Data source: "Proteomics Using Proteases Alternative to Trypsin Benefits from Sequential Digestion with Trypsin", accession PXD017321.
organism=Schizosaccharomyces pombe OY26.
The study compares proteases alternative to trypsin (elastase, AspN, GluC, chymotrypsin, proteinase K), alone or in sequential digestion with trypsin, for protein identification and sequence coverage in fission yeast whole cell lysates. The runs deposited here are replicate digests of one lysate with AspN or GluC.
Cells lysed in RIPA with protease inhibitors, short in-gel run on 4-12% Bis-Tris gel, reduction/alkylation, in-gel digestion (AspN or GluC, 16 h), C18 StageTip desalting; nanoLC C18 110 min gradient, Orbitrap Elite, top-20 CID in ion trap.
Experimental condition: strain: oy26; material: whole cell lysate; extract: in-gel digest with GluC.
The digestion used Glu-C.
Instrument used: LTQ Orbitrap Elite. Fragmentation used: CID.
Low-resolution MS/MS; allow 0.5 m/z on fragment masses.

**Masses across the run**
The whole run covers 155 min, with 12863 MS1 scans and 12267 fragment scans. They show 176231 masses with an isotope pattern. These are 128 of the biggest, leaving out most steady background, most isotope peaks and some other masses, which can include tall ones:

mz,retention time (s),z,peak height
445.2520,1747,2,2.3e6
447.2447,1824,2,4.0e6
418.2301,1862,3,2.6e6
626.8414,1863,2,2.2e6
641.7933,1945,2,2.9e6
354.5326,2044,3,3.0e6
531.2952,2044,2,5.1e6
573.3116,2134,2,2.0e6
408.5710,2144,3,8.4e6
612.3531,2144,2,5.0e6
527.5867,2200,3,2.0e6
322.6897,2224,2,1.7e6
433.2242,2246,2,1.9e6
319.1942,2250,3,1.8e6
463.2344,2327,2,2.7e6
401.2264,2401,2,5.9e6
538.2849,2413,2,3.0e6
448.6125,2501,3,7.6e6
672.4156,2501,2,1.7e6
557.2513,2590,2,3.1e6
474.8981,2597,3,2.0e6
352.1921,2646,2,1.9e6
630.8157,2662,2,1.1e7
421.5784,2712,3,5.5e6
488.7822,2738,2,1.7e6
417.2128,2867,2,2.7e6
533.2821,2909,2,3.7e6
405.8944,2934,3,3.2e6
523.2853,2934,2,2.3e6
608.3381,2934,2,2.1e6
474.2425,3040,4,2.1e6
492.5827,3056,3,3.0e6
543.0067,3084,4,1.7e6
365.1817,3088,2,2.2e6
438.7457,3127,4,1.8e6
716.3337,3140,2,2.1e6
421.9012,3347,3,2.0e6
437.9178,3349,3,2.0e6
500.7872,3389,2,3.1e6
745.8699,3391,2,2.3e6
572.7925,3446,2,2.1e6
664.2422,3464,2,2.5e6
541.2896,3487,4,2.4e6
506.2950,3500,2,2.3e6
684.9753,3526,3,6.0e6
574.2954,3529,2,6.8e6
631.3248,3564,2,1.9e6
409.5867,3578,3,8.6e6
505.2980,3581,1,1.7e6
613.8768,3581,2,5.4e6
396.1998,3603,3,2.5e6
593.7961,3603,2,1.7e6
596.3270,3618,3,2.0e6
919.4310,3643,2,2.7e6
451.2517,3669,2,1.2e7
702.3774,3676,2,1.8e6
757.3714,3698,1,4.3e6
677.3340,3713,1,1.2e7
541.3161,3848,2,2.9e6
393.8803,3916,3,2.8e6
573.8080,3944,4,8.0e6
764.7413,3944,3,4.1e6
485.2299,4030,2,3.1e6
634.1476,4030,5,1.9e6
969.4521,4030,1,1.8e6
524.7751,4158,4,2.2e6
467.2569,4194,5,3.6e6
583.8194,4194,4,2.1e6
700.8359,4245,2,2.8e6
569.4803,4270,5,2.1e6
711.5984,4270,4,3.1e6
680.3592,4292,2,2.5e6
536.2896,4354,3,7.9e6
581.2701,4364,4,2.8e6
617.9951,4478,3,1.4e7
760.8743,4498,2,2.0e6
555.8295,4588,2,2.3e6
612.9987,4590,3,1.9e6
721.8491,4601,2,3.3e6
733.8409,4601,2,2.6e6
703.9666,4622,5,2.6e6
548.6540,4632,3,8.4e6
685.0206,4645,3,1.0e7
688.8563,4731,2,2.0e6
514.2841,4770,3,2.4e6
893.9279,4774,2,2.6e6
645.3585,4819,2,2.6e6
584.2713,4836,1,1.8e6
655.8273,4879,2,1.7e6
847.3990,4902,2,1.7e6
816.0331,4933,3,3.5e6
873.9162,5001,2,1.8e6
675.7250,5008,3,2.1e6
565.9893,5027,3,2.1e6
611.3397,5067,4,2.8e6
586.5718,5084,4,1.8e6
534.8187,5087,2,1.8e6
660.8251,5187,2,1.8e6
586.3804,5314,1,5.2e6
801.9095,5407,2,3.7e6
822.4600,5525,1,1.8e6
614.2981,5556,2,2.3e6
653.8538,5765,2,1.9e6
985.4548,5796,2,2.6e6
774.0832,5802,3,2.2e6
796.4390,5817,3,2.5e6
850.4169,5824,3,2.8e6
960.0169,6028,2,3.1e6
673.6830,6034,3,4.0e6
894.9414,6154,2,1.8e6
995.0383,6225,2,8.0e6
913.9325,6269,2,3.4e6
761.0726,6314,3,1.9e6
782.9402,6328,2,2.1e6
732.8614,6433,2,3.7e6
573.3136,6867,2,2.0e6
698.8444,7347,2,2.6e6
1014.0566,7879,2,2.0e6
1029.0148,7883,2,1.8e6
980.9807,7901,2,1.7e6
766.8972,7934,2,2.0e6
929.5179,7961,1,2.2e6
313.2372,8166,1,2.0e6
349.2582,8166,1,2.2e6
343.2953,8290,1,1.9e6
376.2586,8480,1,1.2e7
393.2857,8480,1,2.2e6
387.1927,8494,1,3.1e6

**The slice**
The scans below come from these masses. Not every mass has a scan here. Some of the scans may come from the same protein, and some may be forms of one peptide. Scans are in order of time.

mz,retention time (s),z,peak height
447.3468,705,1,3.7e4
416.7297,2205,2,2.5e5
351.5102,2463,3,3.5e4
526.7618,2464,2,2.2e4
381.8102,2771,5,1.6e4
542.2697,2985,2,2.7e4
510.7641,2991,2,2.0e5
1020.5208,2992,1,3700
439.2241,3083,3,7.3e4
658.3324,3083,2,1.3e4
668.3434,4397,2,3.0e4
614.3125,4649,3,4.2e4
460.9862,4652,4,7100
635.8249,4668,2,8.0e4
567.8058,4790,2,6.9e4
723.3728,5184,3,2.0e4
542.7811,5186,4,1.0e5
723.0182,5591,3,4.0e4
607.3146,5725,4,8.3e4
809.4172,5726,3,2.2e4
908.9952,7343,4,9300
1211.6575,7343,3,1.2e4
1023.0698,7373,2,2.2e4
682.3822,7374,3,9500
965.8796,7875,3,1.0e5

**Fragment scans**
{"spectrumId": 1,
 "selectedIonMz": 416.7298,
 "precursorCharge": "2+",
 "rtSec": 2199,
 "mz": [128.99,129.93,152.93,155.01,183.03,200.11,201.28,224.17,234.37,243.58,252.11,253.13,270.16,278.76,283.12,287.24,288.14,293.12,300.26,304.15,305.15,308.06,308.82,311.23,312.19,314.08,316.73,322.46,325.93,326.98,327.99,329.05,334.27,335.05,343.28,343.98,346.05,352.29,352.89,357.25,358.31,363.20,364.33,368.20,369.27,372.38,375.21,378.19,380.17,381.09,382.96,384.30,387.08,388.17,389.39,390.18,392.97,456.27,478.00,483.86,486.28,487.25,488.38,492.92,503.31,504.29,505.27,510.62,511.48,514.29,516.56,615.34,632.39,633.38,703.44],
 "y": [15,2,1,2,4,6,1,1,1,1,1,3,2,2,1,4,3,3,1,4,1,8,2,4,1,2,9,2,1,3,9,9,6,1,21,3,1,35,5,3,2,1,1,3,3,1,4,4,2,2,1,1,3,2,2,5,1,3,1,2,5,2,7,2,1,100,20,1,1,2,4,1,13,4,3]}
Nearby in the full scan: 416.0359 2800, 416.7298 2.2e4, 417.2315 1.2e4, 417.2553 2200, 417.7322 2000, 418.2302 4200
Suggested sequence: (ac)-SAKSIRE
Match confidence: 0.75
Other candidates: EAKELRS (prob. 0.20)
More than one peptide fits the precursor and some of the fragments.
Protein: Probable ATP-citrate synthase subunit 2 (SPAC22A12.16, O13907), if the peptide is right
Peak identities, taking the likeliest candidate: y2 at 304.15 | y4 at 504.29 | y5 at 632.39 | y5(2+) at 316.73 | y6 at 703.44 | y6(2+) at 352.29 | y4-H2O at 486.28 | b2-H2O at 183.03 | b3-H2O at 311.23 | b6(2+) or y6-H2O(2+) at 343.28 | y4 13C at 505.27 | y5 13C at 633.38

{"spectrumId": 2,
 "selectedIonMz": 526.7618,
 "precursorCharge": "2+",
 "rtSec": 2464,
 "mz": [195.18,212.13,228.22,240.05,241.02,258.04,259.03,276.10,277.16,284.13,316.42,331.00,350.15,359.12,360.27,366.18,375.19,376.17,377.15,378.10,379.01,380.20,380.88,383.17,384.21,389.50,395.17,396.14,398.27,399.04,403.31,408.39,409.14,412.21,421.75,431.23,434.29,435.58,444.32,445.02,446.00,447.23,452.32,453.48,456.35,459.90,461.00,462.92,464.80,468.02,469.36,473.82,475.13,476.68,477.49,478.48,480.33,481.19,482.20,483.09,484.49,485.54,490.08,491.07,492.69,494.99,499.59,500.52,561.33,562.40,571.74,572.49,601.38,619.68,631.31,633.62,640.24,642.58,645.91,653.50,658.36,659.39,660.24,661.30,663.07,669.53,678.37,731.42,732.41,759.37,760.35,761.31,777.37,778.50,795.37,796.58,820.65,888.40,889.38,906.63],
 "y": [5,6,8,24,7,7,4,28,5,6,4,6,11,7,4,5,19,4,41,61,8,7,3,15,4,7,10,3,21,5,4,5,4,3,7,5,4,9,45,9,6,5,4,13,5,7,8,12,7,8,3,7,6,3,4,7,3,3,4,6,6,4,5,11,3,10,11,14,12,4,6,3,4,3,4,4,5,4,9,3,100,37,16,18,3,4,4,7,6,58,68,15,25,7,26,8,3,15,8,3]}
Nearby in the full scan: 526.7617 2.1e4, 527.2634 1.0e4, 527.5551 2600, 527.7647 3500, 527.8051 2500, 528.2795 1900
Suggested sequence: QEHPWVKE
Match confidence: 0.99
Protein: Probable ATP-citrate synthase subunit 2 (SPAC22A12.16, O13907)
Peak identities: y2 at 276.10 | y3 at 375.19 | y4 at 561.33 | y5 at 658.36 | y6 at 795.37 | y6(2+) at 398.27 | y7(2+) at 462.92 | b3 at 395.17 | b5 at 678.37 | b6 at 777.37 | b2-H2O at 240.05 | b3-H2O at 377.15 | b3-NH3 at 378.10 | b4-NH3 at 475.13 | b5-NH3 at 661.30 | b6-H2O at 759.37 | b6-NH3 at 760.35 | b7-NH3 at 888.40 | y3 13C at 376.17 | b3-NH3 13C at 379.01 | b3 13C at 396.14 | y4 13C at 562.40 | y5 13C at 659.39 | b6-NH3 13C at 761.31 | b6 13C at 778.50 | b7-NH3 13C at 889.38

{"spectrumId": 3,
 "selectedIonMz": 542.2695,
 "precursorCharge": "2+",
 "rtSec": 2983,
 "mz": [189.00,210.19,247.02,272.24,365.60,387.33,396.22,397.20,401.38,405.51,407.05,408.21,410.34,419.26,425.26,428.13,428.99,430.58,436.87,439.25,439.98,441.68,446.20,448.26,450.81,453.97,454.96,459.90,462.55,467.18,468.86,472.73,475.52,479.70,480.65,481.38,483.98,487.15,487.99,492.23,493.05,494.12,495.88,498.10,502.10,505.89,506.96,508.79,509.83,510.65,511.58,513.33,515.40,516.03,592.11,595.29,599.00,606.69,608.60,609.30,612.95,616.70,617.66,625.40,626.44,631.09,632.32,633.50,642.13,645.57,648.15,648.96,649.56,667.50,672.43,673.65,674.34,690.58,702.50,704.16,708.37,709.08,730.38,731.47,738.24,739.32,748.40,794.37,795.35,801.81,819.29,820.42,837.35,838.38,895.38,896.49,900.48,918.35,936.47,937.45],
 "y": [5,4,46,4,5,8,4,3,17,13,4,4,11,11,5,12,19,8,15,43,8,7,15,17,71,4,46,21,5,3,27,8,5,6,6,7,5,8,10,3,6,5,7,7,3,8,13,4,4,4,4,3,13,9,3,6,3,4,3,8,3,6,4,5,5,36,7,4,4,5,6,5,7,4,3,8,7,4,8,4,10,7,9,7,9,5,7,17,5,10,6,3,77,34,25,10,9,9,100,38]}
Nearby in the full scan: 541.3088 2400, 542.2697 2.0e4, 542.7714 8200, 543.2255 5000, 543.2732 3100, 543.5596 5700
Suggested sequence: STTYREVVE
Match confidence: 0.99
Protein: Probable ATP-citrate synthase subunit 2 (SPAC22A12.16, O13907)
Peak identities: y2 at 247.02 | y6 at 794.37 | y7 at 895.38 | y7(2+) at 448.26 | b2 at 189.00 | b5 at 609.30 | b6 at 738.24 | b7 at 837.35 | b7(2+) at 419.26 | b8 at 936.47 | b8(2+) at 468.86 | b7-H2O at 819.29 | b8-H2O at 918.35 | b6 13C at 739.32 | y6 13C at 795.35 | b7 13C at 838.38 | y7 13C at 896.49 | b8 13C at 937.45

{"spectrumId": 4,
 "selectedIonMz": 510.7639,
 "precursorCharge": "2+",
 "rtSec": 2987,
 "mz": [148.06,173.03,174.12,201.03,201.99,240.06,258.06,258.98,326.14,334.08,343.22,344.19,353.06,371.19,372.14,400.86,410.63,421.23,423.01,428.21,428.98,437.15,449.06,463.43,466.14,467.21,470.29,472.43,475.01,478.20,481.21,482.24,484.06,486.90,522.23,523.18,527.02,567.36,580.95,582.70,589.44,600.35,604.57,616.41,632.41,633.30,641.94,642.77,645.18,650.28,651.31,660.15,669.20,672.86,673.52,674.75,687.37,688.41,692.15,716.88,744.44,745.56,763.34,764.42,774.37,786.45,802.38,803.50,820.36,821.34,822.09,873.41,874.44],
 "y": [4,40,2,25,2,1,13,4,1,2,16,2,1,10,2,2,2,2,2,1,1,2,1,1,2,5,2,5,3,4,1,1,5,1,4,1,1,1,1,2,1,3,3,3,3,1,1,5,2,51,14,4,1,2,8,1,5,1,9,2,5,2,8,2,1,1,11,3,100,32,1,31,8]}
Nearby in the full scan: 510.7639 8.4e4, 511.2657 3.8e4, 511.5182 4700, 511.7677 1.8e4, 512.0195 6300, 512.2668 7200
Suggested sequence: SLGIKTSGEE
Match confidence: 0.99
Protein: Probable ATP-citrate synthase subunit 2 (SPAC22A12.16, O13907)
Peak identities: y1 at 148.06 | y5 at 522.23 | y6 at 650.28 | y7 at 763.34 | y8 at 820.36 | y8(2+) at 410.63 | y9(2+) at 467.21 | b2 at 201.03 | b3 at 258.06 | b4 at 371.19 | b6 at 600.35 | b7 at 687.37 | b8 at 744.44 | b9 at 873.41 | y8-H2O at 802.38 | a2 at 173.03 | a4 at 343.22 | b4 13C at 372.14 | y5 13C at 523.18 | y6 13C at 651.31 | b7 13C at 688.41 | b8 13C at 745.56 | y7 13C at 764.42 | y8-H2O 13C at 803.50 | y8 13C at 821.34 | b9 13C at 874.44

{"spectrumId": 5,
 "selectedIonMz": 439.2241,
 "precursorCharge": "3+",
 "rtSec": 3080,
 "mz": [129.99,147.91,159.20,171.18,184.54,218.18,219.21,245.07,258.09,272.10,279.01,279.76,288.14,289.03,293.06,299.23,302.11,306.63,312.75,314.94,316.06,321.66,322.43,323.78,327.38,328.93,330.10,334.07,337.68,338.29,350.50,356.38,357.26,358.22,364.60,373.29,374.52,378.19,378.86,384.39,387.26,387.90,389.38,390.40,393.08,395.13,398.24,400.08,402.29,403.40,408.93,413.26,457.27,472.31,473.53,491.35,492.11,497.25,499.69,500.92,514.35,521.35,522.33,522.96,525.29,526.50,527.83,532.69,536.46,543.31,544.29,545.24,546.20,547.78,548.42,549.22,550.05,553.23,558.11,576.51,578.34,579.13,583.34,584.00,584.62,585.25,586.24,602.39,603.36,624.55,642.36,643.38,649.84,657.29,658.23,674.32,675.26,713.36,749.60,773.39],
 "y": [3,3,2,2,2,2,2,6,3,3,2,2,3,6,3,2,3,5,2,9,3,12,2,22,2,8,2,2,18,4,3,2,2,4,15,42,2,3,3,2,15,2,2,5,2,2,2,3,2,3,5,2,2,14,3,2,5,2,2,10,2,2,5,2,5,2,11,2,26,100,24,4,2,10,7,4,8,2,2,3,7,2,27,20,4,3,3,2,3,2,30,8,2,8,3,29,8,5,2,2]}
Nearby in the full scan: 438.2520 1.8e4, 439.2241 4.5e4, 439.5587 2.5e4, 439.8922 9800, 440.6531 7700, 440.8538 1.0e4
Suggested sequence: C(cam)GAKWAVARAPE
Match confidence: 0.99
Protein: Probable ATP-citrate synthase subunit 2 (SPAC22A12.16, O13907)
Peak identities: y2 at 245.07 | y4 at 472.31 | y5 at 543.31 | y6 at 642.36 | y6(2+) at 321.66 | y7 at 713.36 | y9(2+) at 514.35 | y10(2+) at 550.05 | y11(2+) at 578.34 | b3 at 289.03 | b5 at 603.36 | b6 at 674.32 | b6(2+) at 337.68 | b7 at 773.39 | b7(2+) at 387.26 | b9(2+) at 500.92 | b10(2+) at 536.46 | y5 13C at 544.29 | y6 13C at 643.38 | b6 13C at 675.26

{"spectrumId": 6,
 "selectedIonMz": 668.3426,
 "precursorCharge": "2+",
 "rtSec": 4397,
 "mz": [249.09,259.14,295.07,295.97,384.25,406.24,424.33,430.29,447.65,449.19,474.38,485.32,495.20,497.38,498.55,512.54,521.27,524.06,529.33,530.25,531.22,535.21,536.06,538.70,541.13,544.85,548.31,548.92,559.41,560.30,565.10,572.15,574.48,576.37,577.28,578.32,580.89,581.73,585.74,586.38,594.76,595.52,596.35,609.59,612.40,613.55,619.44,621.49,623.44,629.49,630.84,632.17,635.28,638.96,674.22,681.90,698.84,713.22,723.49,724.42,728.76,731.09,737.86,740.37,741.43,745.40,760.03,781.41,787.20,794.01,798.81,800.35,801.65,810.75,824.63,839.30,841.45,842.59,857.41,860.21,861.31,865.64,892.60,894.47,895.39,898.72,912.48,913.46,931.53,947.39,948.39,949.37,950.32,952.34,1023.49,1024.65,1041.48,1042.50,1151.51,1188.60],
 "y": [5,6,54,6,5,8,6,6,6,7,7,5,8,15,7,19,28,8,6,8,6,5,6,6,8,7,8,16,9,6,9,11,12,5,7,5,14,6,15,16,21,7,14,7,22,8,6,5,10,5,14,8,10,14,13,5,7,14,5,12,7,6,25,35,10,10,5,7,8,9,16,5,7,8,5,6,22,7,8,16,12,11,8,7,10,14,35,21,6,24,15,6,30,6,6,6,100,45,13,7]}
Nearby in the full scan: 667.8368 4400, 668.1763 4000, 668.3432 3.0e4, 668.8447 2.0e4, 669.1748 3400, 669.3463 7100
Suggested sequence: LAAKLDQTAEFE
Match confidence: 0.99
Protein: Probable ATP-citrate synthase subunit 2 (SPAC22A12.16, O13907)
Peak identities: y2 at 295.07 | y4 at 495.20 | y5 at 596.35 | y6 at 724.42 | y7 at 839.30 | y8 at 952.34 | y10 at 1151.51 | b4 at 384.25 | b5 at 497.38 | b6 at 612.40 | b7 at 740.37 | b8 at 841.45 | b9 at 912.48 | b10 at 1041.48 | b10(2+) at 521.27 | b11 at 1188.60 | b11(2+) at 594.76 | b9-H2O at 894.47 | b9-NH3 at 895.39 | b10-H2O at 1023.49 | b5 13C at 498.55 | b6 13C at 613.55 | b7 13C at 741.43 | b8 13C at 842.59 | b9 13C at 913.46 | b10 13C at 1042.50

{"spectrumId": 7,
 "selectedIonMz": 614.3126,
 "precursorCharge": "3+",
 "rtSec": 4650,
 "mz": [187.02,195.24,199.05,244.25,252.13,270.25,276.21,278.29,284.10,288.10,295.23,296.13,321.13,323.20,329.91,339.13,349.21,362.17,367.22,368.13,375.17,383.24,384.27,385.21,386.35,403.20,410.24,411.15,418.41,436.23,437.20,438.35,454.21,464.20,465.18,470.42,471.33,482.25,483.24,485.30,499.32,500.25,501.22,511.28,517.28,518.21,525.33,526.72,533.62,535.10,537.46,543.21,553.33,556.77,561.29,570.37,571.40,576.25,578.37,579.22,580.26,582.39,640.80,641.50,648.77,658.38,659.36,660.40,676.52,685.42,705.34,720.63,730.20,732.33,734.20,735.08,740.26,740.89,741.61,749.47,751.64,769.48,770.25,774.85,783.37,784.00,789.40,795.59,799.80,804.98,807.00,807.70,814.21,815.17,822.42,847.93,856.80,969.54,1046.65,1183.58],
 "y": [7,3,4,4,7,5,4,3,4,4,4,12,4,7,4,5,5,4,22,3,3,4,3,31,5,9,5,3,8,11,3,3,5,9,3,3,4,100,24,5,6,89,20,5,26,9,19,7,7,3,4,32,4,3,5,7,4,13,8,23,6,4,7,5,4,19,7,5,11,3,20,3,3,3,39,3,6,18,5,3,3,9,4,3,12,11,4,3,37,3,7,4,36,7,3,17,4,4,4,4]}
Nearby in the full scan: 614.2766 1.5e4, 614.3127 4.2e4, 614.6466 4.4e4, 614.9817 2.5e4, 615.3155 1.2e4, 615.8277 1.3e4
Against scan 2, the neutral mass is about 788.41 Da heavier. Recurring here: that scan's y2, y3 and y5. Moved by the same mass: scan 2's b3 to 1183.58 (b10 here).
Suggested sequence: DVFAKVEQEHPWVKE
Match confidence: 0.99
Protein: Probable ATP-citrate synthase subunit 2 (SPAC22A12.16, O13907)
Peak identities: y2 at 276.21 | y3 at 375.17 | y5 at 658.38 | y11(2+) at 705.34 | y13(2+) at 814.21 | y14(3+) at 576.25 | b3 at 362.17 | b7 at 789.40 | b9 at 1046.65 | b10 at 1183.58 | b12(2+) at 734.20 | b13(2+) at 783.37 | b14(2+) at 847.93 | y13(3+) or b5-H2O at 543.21 | y5 13C at 659.36

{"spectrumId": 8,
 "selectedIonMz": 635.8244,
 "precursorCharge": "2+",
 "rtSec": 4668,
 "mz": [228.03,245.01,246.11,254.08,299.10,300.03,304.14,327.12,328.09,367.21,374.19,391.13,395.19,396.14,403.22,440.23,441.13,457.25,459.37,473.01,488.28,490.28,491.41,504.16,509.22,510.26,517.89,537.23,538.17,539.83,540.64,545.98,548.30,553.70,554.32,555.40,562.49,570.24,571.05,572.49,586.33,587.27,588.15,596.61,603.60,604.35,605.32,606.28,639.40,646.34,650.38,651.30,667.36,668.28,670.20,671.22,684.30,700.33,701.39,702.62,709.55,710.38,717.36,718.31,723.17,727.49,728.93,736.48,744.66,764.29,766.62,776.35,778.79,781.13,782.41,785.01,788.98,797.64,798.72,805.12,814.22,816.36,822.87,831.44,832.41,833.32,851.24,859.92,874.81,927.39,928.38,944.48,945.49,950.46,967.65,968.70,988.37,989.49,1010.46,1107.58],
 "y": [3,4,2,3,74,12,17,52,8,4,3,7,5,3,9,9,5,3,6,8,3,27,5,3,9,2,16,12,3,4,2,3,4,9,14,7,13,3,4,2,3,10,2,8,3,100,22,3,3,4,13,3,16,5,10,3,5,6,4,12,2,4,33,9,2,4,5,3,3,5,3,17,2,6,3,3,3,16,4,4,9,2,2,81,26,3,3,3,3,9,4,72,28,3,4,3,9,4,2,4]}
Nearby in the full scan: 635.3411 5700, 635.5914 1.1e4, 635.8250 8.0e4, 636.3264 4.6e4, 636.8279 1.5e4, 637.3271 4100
Suggested sequence: YYININSVRE
Match confidence: 0.99
Protein: Probable ATP-citrate synthase subunit 2 (SPAC22A12.16, O13907)
Peak identities: y2 at 304.14 | y3 at 403.22 | y4 at 490.28 | y5 at 604.35 | y6 at 717.36 | y7 at 831.44 | y8 at 944.48 | y9 at 1107.58 | b2 at 327.12 | b3 at 440.23 | b5 at 667.36 | b9(2+) at 562.49 | y5-H2O at 586.33 | y5-NH3 at 587.27 | y6-NH3 at 700.33 | b4-NH3 at 537.23 | b5-NH3 at 650.38 | b8-NH3 at 950.46 | a2 at 299.10 | a5 at 639.40 | b4 or y9(2+) at 554.32 | y4 13C at 491.41 | b4-NH3 13C at 538.17 | y5-NH3 13C at 588.15 | y5 13C at 605.32 | b5-NH3 13C at 651.30 | b5 13C at 668.28 | y6 13C at 718.31 | y7 13C at 832.41 | y8 13C at 945.49

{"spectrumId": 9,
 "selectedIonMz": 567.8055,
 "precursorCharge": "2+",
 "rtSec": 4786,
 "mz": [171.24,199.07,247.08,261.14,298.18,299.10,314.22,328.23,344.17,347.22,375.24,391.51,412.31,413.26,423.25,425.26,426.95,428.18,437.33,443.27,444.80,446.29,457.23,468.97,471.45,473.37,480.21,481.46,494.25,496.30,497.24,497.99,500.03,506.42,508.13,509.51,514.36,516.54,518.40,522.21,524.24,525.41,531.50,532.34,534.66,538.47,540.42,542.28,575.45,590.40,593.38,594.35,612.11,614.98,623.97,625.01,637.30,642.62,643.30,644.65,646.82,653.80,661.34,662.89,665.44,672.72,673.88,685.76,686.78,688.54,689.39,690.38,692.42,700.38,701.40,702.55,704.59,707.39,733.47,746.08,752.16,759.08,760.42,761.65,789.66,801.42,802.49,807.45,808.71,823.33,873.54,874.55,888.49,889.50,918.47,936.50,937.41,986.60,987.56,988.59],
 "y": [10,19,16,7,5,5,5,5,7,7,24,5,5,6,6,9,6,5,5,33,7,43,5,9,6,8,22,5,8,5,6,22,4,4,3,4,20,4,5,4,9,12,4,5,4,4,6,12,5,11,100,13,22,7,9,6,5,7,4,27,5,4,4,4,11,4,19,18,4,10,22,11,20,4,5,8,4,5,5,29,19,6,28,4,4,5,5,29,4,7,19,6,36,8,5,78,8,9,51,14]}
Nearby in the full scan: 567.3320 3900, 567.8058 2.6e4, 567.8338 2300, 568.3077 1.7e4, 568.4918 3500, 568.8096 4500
Suggested sequence: VVEDVFAKVE
Match confidence: 0.99
Protein: Probable ATP-citrate synthase subunit 2 (SPAC22A12.16, O13907)
Peak identities: y2 at 247.08 | y3 at 375.24 | y4 at 446.29 | y5 at 593.38 | y6 at 692.42 | y7 at 807.45 | y8 at 936.50 | y8(2+) at 468.97 | b2 at 199.07 | b3 at 328.23 | b4 at 443.27 | b5 at 542.28 | b6 at 689.39 | b7 at 760.42 | b8 at 888.49 | b9 at 987.56 | y8-H2O at 918.47 | b4-H2O at 425.26 | b5-H2O at 524.24 | a2 at 171.24 | a5 at 514.36 | a6 at 661.34 | y5 13C at 594.35 | b6 13C at 690.38 | b8 13C at 889.50 | y8 13C at 937.41 | b9 13C at 988.59

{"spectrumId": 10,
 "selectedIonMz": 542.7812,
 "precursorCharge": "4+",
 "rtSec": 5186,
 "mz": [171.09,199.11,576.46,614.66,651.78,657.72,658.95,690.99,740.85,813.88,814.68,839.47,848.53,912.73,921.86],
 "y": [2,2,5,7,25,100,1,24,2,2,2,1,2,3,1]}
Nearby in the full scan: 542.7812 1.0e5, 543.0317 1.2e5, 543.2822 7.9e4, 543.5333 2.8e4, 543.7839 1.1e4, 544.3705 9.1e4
Suggested sequence: VVEDVFAKVEQEHPWVKE
Match confidence: 0.90
Protein: Probable ATP-citrate synthase subunit 2 (SPAC22A12.16, O13907)
Peak identities: y16(3+) at 657.72 | b2 at 199.11 | a2 at 171.09 | y16-NH3(3+) or y16-H2O(3+) at 651.78

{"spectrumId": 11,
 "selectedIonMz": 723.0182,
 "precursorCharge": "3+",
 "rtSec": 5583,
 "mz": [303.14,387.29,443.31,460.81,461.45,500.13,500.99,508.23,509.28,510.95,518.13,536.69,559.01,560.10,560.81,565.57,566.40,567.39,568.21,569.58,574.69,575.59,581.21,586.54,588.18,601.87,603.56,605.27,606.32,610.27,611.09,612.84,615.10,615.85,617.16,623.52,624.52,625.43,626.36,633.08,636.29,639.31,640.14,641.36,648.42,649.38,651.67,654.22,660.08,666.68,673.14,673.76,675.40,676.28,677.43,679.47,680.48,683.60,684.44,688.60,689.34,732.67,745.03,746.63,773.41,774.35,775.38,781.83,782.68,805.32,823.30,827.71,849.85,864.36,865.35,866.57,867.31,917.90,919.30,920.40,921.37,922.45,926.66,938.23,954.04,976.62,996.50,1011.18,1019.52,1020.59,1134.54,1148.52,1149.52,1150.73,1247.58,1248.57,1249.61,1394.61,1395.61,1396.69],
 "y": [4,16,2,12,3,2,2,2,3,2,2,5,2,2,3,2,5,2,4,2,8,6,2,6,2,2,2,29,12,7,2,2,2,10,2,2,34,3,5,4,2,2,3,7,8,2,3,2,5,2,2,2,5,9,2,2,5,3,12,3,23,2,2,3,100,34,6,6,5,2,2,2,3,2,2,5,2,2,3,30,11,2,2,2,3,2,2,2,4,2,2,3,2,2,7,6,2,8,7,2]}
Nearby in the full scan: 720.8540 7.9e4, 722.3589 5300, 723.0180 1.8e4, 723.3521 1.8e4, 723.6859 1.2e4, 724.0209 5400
Suggested sequence: SGAINADHGPPMVFPAPFGRE
Match confidence: 0.99
Protein: Probable ATP-citrate synthase subunit 2 (SPAC22A12.16, O13907)
Peak identities: y5 at 605.27 | y5(2+) at 303.14 | y6 at 676.28 | y7 at 773.41 | y7(2+) at 387.29 | y9 at 1019.52 | y18(2+) at 976.62 | b9 at 823.30 | b11(2+) at 509.28 | b12 at 1148.52 | b12(2+) at 574.69 | b14 at 1394.61 | b16(2+) at 781.83 | b9-H2O at 805.32 | b10(2+) or y8(2+) at 460.81 | y11(2+) or b13(2+) at 624.52 | y8 or b10 at 920.40 | y5 13C at 606.32 | y6 13C at 677.43 | y7 13C at 774.35 | y9 13C at 1020.59 | b12 13C at 1149.52 | b14 13C at 1395.61

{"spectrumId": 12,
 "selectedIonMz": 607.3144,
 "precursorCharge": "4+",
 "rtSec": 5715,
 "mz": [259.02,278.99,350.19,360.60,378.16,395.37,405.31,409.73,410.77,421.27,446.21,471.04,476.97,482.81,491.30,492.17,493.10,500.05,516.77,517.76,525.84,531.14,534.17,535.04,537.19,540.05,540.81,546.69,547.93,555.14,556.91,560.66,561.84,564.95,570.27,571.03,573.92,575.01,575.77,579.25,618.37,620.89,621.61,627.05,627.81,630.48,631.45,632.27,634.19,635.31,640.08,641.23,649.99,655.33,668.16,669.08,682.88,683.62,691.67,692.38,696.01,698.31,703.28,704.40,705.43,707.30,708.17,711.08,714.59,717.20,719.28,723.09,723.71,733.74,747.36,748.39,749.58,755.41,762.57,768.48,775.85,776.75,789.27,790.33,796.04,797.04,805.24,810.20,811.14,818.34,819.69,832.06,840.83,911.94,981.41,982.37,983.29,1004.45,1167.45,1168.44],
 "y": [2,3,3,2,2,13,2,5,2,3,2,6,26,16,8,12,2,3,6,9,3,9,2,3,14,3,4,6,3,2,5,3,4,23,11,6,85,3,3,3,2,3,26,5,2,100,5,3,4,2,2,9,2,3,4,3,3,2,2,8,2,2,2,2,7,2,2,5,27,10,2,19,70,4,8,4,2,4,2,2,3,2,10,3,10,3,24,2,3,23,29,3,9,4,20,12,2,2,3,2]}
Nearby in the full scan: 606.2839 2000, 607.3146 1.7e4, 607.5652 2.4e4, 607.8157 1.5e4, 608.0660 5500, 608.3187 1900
Suggested sequence: YDGKAVLAYWLNRSPSISKEE
Match confidence: 0.99
Protein: Probable ATP-citrate synthase subunit 2 (SPAC22A12.16, O13907)
Peak identities: y4 at 492.17 | y6 at 692.38 | y7 at 789.27 | y7(2+) at 395.37 | y10(2+) at 573.92 | y11(2+) at 630.48 | y12(2+) at 723.71 | y12(3+) at 482.81 | y13(2+) at 805.24 | y13(3+) at 537.19 | y14(2+) at 840.83 | b2 at 278.99 | b5 at 535.04 | b6 at 634.19 | b7 at 747.36 | b8 at 818.34 | b9 at 981.41 | b10 at 1167.45 | b11(2+) at 641.23 | b13(3+) at 517.76 | b14(2+) at 819.69 | y10-H2O(2+) at 564.95 | y13-H2O(2+) at 796.04 | y4 13C at 493.10 | b7 13C at 748.39 | y7 13C at 790.33 | b9 13C at 982.37 | b10 13C at 1168.44

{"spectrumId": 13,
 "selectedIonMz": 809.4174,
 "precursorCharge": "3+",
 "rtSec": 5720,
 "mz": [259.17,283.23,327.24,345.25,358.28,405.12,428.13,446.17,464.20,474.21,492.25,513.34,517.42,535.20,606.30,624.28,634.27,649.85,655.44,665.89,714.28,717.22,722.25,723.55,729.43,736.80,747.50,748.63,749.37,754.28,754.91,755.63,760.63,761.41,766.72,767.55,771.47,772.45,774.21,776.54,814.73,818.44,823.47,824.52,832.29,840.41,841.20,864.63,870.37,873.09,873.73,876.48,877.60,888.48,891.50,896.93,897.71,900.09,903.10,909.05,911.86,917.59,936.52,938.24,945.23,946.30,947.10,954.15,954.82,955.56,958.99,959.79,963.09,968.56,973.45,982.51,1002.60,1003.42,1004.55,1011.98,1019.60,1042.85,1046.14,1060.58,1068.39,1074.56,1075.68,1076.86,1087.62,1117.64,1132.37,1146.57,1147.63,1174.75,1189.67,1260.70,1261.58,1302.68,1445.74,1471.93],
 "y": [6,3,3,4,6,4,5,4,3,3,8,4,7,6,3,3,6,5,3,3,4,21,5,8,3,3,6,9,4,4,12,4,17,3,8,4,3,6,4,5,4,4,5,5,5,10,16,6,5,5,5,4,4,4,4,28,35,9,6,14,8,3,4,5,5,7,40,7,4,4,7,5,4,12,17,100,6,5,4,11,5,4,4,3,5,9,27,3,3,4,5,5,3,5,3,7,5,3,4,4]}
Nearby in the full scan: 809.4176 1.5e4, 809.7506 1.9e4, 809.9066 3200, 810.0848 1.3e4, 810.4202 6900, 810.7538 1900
Same neutral mass as scan 12, at another charge and at about the same time. Recurring here: that scan's b5, b6, b7, b8, y4, y12(2+) and y14(2+).
Suggested sequence: YDGKAVLAYWLNRSPSISKEE
Match confidence: 0.99
Protein: Probable ATP-citrate synthase subunit 2 (SPAC22A12.16, O13907)
Peak identities: y3 at 405.12 | y4 at 492.25 | y8 at 876.48 | y10 at 1146.57 | y12 at 1445.74 | y12(2+) at 723.55 | y14(2+) at 840.41 | y15(2+) at 896.93 | y17(2+) at 982.51 | y18(2+) at 1046.14 | y19(2+) at 1074.56 | b4 at 464.20 | b5 at 535.20 | b6 at 634.27 | b7 at 747.50 | b8 at 818.44 | b16(2+) at 911.86 | b18(2+) at 1011.98 | b19(2+) at 1075.68 | b20(3+) at 760.63 | y4-H2O at 474.21 | b4-H2O at 446.17 | b7-H2O at 729.43 | y17-H2O(2+) or y17-NH3(2+) at 973.45 | y10 13C at 1147.63

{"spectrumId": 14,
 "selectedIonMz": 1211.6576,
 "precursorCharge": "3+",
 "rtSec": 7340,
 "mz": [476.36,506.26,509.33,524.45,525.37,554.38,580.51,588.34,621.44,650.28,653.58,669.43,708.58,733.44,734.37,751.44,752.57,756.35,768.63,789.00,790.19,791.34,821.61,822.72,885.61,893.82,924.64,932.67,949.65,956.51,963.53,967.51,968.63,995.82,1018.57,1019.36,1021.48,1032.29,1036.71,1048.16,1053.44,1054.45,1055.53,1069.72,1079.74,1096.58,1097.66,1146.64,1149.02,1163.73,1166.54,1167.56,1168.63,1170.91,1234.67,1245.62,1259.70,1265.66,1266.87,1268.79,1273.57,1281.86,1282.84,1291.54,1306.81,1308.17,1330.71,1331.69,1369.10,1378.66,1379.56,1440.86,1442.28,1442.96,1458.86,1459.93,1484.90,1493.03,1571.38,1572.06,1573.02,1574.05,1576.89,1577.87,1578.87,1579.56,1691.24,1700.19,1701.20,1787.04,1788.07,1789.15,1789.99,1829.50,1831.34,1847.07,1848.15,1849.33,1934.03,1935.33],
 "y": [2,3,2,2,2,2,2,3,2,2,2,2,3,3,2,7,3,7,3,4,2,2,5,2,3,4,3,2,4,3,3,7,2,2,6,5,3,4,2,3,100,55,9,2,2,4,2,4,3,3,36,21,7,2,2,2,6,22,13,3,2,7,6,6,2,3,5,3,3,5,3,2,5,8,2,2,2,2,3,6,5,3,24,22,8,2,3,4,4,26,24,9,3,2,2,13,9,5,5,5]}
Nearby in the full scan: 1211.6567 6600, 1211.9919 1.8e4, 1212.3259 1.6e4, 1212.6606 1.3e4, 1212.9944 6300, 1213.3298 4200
Suggested sequence: YKTVSATPAVQLAQIQFPLPTLVIPAESTTYRE
Match confidence: 0.99
Protein: Probable ATP-citrate synthase subunit 2 (SPAC22A12.16, O13907)
Peak identities: y5 at 669.43 | y6 at 756.35 | y8 at 956.51 | y9 at 1053.44 | y10 at 1166.54 | y11 at 1265.66 | y12 at 1378.66 | y14 at 1576.89 | y16 at 1787.04 | y17 at 1934.03 | y17(2+) at 967.51 | y23(2+) at 1308.17 | y29(2+) at 1571.38 | b7 at 751.44 | b10 at 1018.57 | b11 at 1146.64 | b12 at 1259.70 | b13 at 1330.71 | b14 at 1458.86 | b17 at 1847.07 | b7-H2O at 733.44 | b14-H2O at 1440.86 | b7 13C at 752.57 | y9 13C at 1054.45 | y10 13C at 1167.56 | b13 13C at 1331.69 | y12 13C at 1379.56 | b14 13C at 1459.93 | y14 13C at 1577.87 | y16 13C at 1788.07 | b17 13C at 1848.15

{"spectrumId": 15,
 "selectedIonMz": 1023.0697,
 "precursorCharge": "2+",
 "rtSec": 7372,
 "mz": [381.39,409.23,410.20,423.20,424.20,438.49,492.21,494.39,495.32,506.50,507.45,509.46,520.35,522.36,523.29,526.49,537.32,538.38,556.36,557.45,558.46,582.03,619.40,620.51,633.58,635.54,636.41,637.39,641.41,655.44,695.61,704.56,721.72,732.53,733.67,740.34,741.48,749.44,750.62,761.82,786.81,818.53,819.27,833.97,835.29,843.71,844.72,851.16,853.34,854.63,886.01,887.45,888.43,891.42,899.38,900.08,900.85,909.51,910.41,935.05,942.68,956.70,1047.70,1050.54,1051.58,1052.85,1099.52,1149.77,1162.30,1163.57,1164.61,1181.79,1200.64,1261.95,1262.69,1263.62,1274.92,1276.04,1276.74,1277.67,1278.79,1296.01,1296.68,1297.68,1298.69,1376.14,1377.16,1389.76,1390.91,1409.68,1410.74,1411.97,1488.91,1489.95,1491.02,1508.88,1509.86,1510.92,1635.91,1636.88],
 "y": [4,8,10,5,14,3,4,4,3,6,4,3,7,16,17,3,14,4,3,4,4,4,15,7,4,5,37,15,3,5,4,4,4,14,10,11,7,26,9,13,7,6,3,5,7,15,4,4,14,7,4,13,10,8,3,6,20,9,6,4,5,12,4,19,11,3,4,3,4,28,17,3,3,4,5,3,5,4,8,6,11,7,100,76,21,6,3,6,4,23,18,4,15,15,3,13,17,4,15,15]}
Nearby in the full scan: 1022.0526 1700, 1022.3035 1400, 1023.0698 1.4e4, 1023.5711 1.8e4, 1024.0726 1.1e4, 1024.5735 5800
Suggested sequence: INPLVVIPTAKGADVFYLD
Match confidence: 0.99
Protein: Probable ATP-citrate synthase subunit 2 (SPAC22A12.16, O13907)
Peak identities: y3 at 410.20 | y8 at 899.38 | y12 at 1296.68 | y13 at 1409.68 | y14 at 1508.88 | y17(2+) at 909.51 | b5 at 537.32 | b6 at 636.41 | b7 at 749.44 | b14 at 1389.76 | b15 at 1488.91 | b16 at 1635.91 | b18(2+) at 956.70 | b5-NH3 at 520.35 | b6-NH3 at 619.40 | b7-NH3 at 732.53 | a8 at 818.53 | b5 13C at 538.38 | b6-NH3 13C at 620.51 | b6 13C at 637.39 | b7 13C at 750.62 | y12 13C at 1297.68 | b14 13C at 1390.91 | y13 13C at 1410.74 | b15 13C at 1489.95 | b16 13C at 1636.88

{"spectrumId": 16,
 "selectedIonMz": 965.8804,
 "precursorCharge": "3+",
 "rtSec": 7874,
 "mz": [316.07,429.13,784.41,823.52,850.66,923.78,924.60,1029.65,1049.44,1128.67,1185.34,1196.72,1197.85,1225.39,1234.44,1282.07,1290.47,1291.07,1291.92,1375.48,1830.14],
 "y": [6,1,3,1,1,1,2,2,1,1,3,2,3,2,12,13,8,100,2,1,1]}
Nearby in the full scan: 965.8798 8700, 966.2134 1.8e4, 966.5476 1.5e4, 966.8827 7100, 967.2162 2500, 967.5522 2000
Relative to scan 14, the neutral mass is about 737.33 Da lighter. Moved by the same mass: scan 14's y9 to 316.07 (y3 here), y10 to 429.13 (y4 here), y17 to 1196.72 (y11 here).
Suggested sequence: YKTVSATPAVQLAQIQFPLPTLVIPAE
Match confidence: 0.60
Protein: Probable ATP-citrate synthase subunit 2 (SPAC22A12.16, O13907), if the peptide is right
Peak identities: y3 at 316.07 | y4 at 429.13 | y11 at 1196.72 | b23(2+) at 1234.44 | b24(2+) at 1291.07 | b24-H2O(2+) or b24-NH3(2+) at 1282.07

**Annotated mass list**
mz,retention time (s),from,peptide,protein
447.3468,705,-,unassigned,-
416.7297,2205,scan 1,(ac)-SAKSIRE (uncertain),"SPAC22A12.16, if the peptide is right"
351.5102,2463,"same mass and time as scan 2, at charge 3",QEHPWVKE,SPAC22A12.16
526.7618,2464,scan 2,QEHPWVKE,SPAC22A12.16
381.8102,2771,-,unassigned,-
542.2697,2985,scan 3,STTYREVVE,SPAC22A12.16
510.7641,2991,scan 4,SLGIKTSGEE,SPAC22A12.16
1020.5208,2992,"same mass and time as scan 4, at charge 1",SLGIKTSGEE,SPAC22A12.16
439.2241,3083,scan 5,C(cam)GAKWAVARAPE,SPAC22A12.16
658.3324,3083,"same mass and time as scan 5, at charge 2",C(cam)GAKWAVARAPE,SPAC22A12.16
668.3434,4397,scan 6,LAAKLDQTAEFE,SPAC22A12.16
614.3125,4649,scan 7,DVFAKVEQEHPWVKE,SPAC22A12.16
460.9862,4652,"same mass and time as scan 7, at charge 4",DVFAKVEQEHPWVKE,SPAC22A12.16
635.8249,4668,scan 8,YYININSVRE,SPAC22A12.16
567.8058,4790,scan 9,VVEDVFAKVE,SPAC22A12.16
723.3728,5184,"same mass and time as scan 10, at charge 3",VVEDVFAKVEQEHPWVKE,SPAC22A12.16
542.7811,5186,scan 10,VVEDVFAKVEQEHPWVKE,SPAC22A12.16
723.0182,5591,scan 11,SGAINADHGPPMVFPAPFGRE,SPAC22A12.16
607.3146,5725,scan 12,YDGKAVLAYWLNRSPSISKEE,SPAC22A12.16
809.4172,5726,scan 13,YDGKAVLAYWLNRSPSISKEE,SPAC22A12.16
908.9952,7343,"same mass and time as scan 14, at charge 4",YKTVSATPAVQLAQIQFPLPTLVIPAESTTYRE,SPAC22A12.16
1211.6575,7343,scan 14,YKTVSATPAVQLAQIQFPLPTLVIPAESTTYRE,SPAC22A12.16
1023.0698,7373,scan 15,INPLVVIPTAKGADVFYLD,SPAC22A12.16
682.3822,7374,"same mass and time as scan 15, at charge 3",INPLVVIPTAKGADVFYLD,SPAC22A12.16
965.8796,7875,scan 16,YKTVSATPAVQLAQIQFPLPTLVIPAE (uncertain),"SPAC22A12.16, if the peptide is right"

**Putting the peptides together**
- Scans 2, 3, 4, 5, 6, 7, 8, 9, 10, 11, 12, 13, 14 and 15: 13 peptides of Probable ATP-citrate synthase subunit 2 (SPAC22A12.16, O13907). These scans cover residues 9-80, 147-156 and 232-305 of its 492 residues. Scans 1 and 16 may belong here too.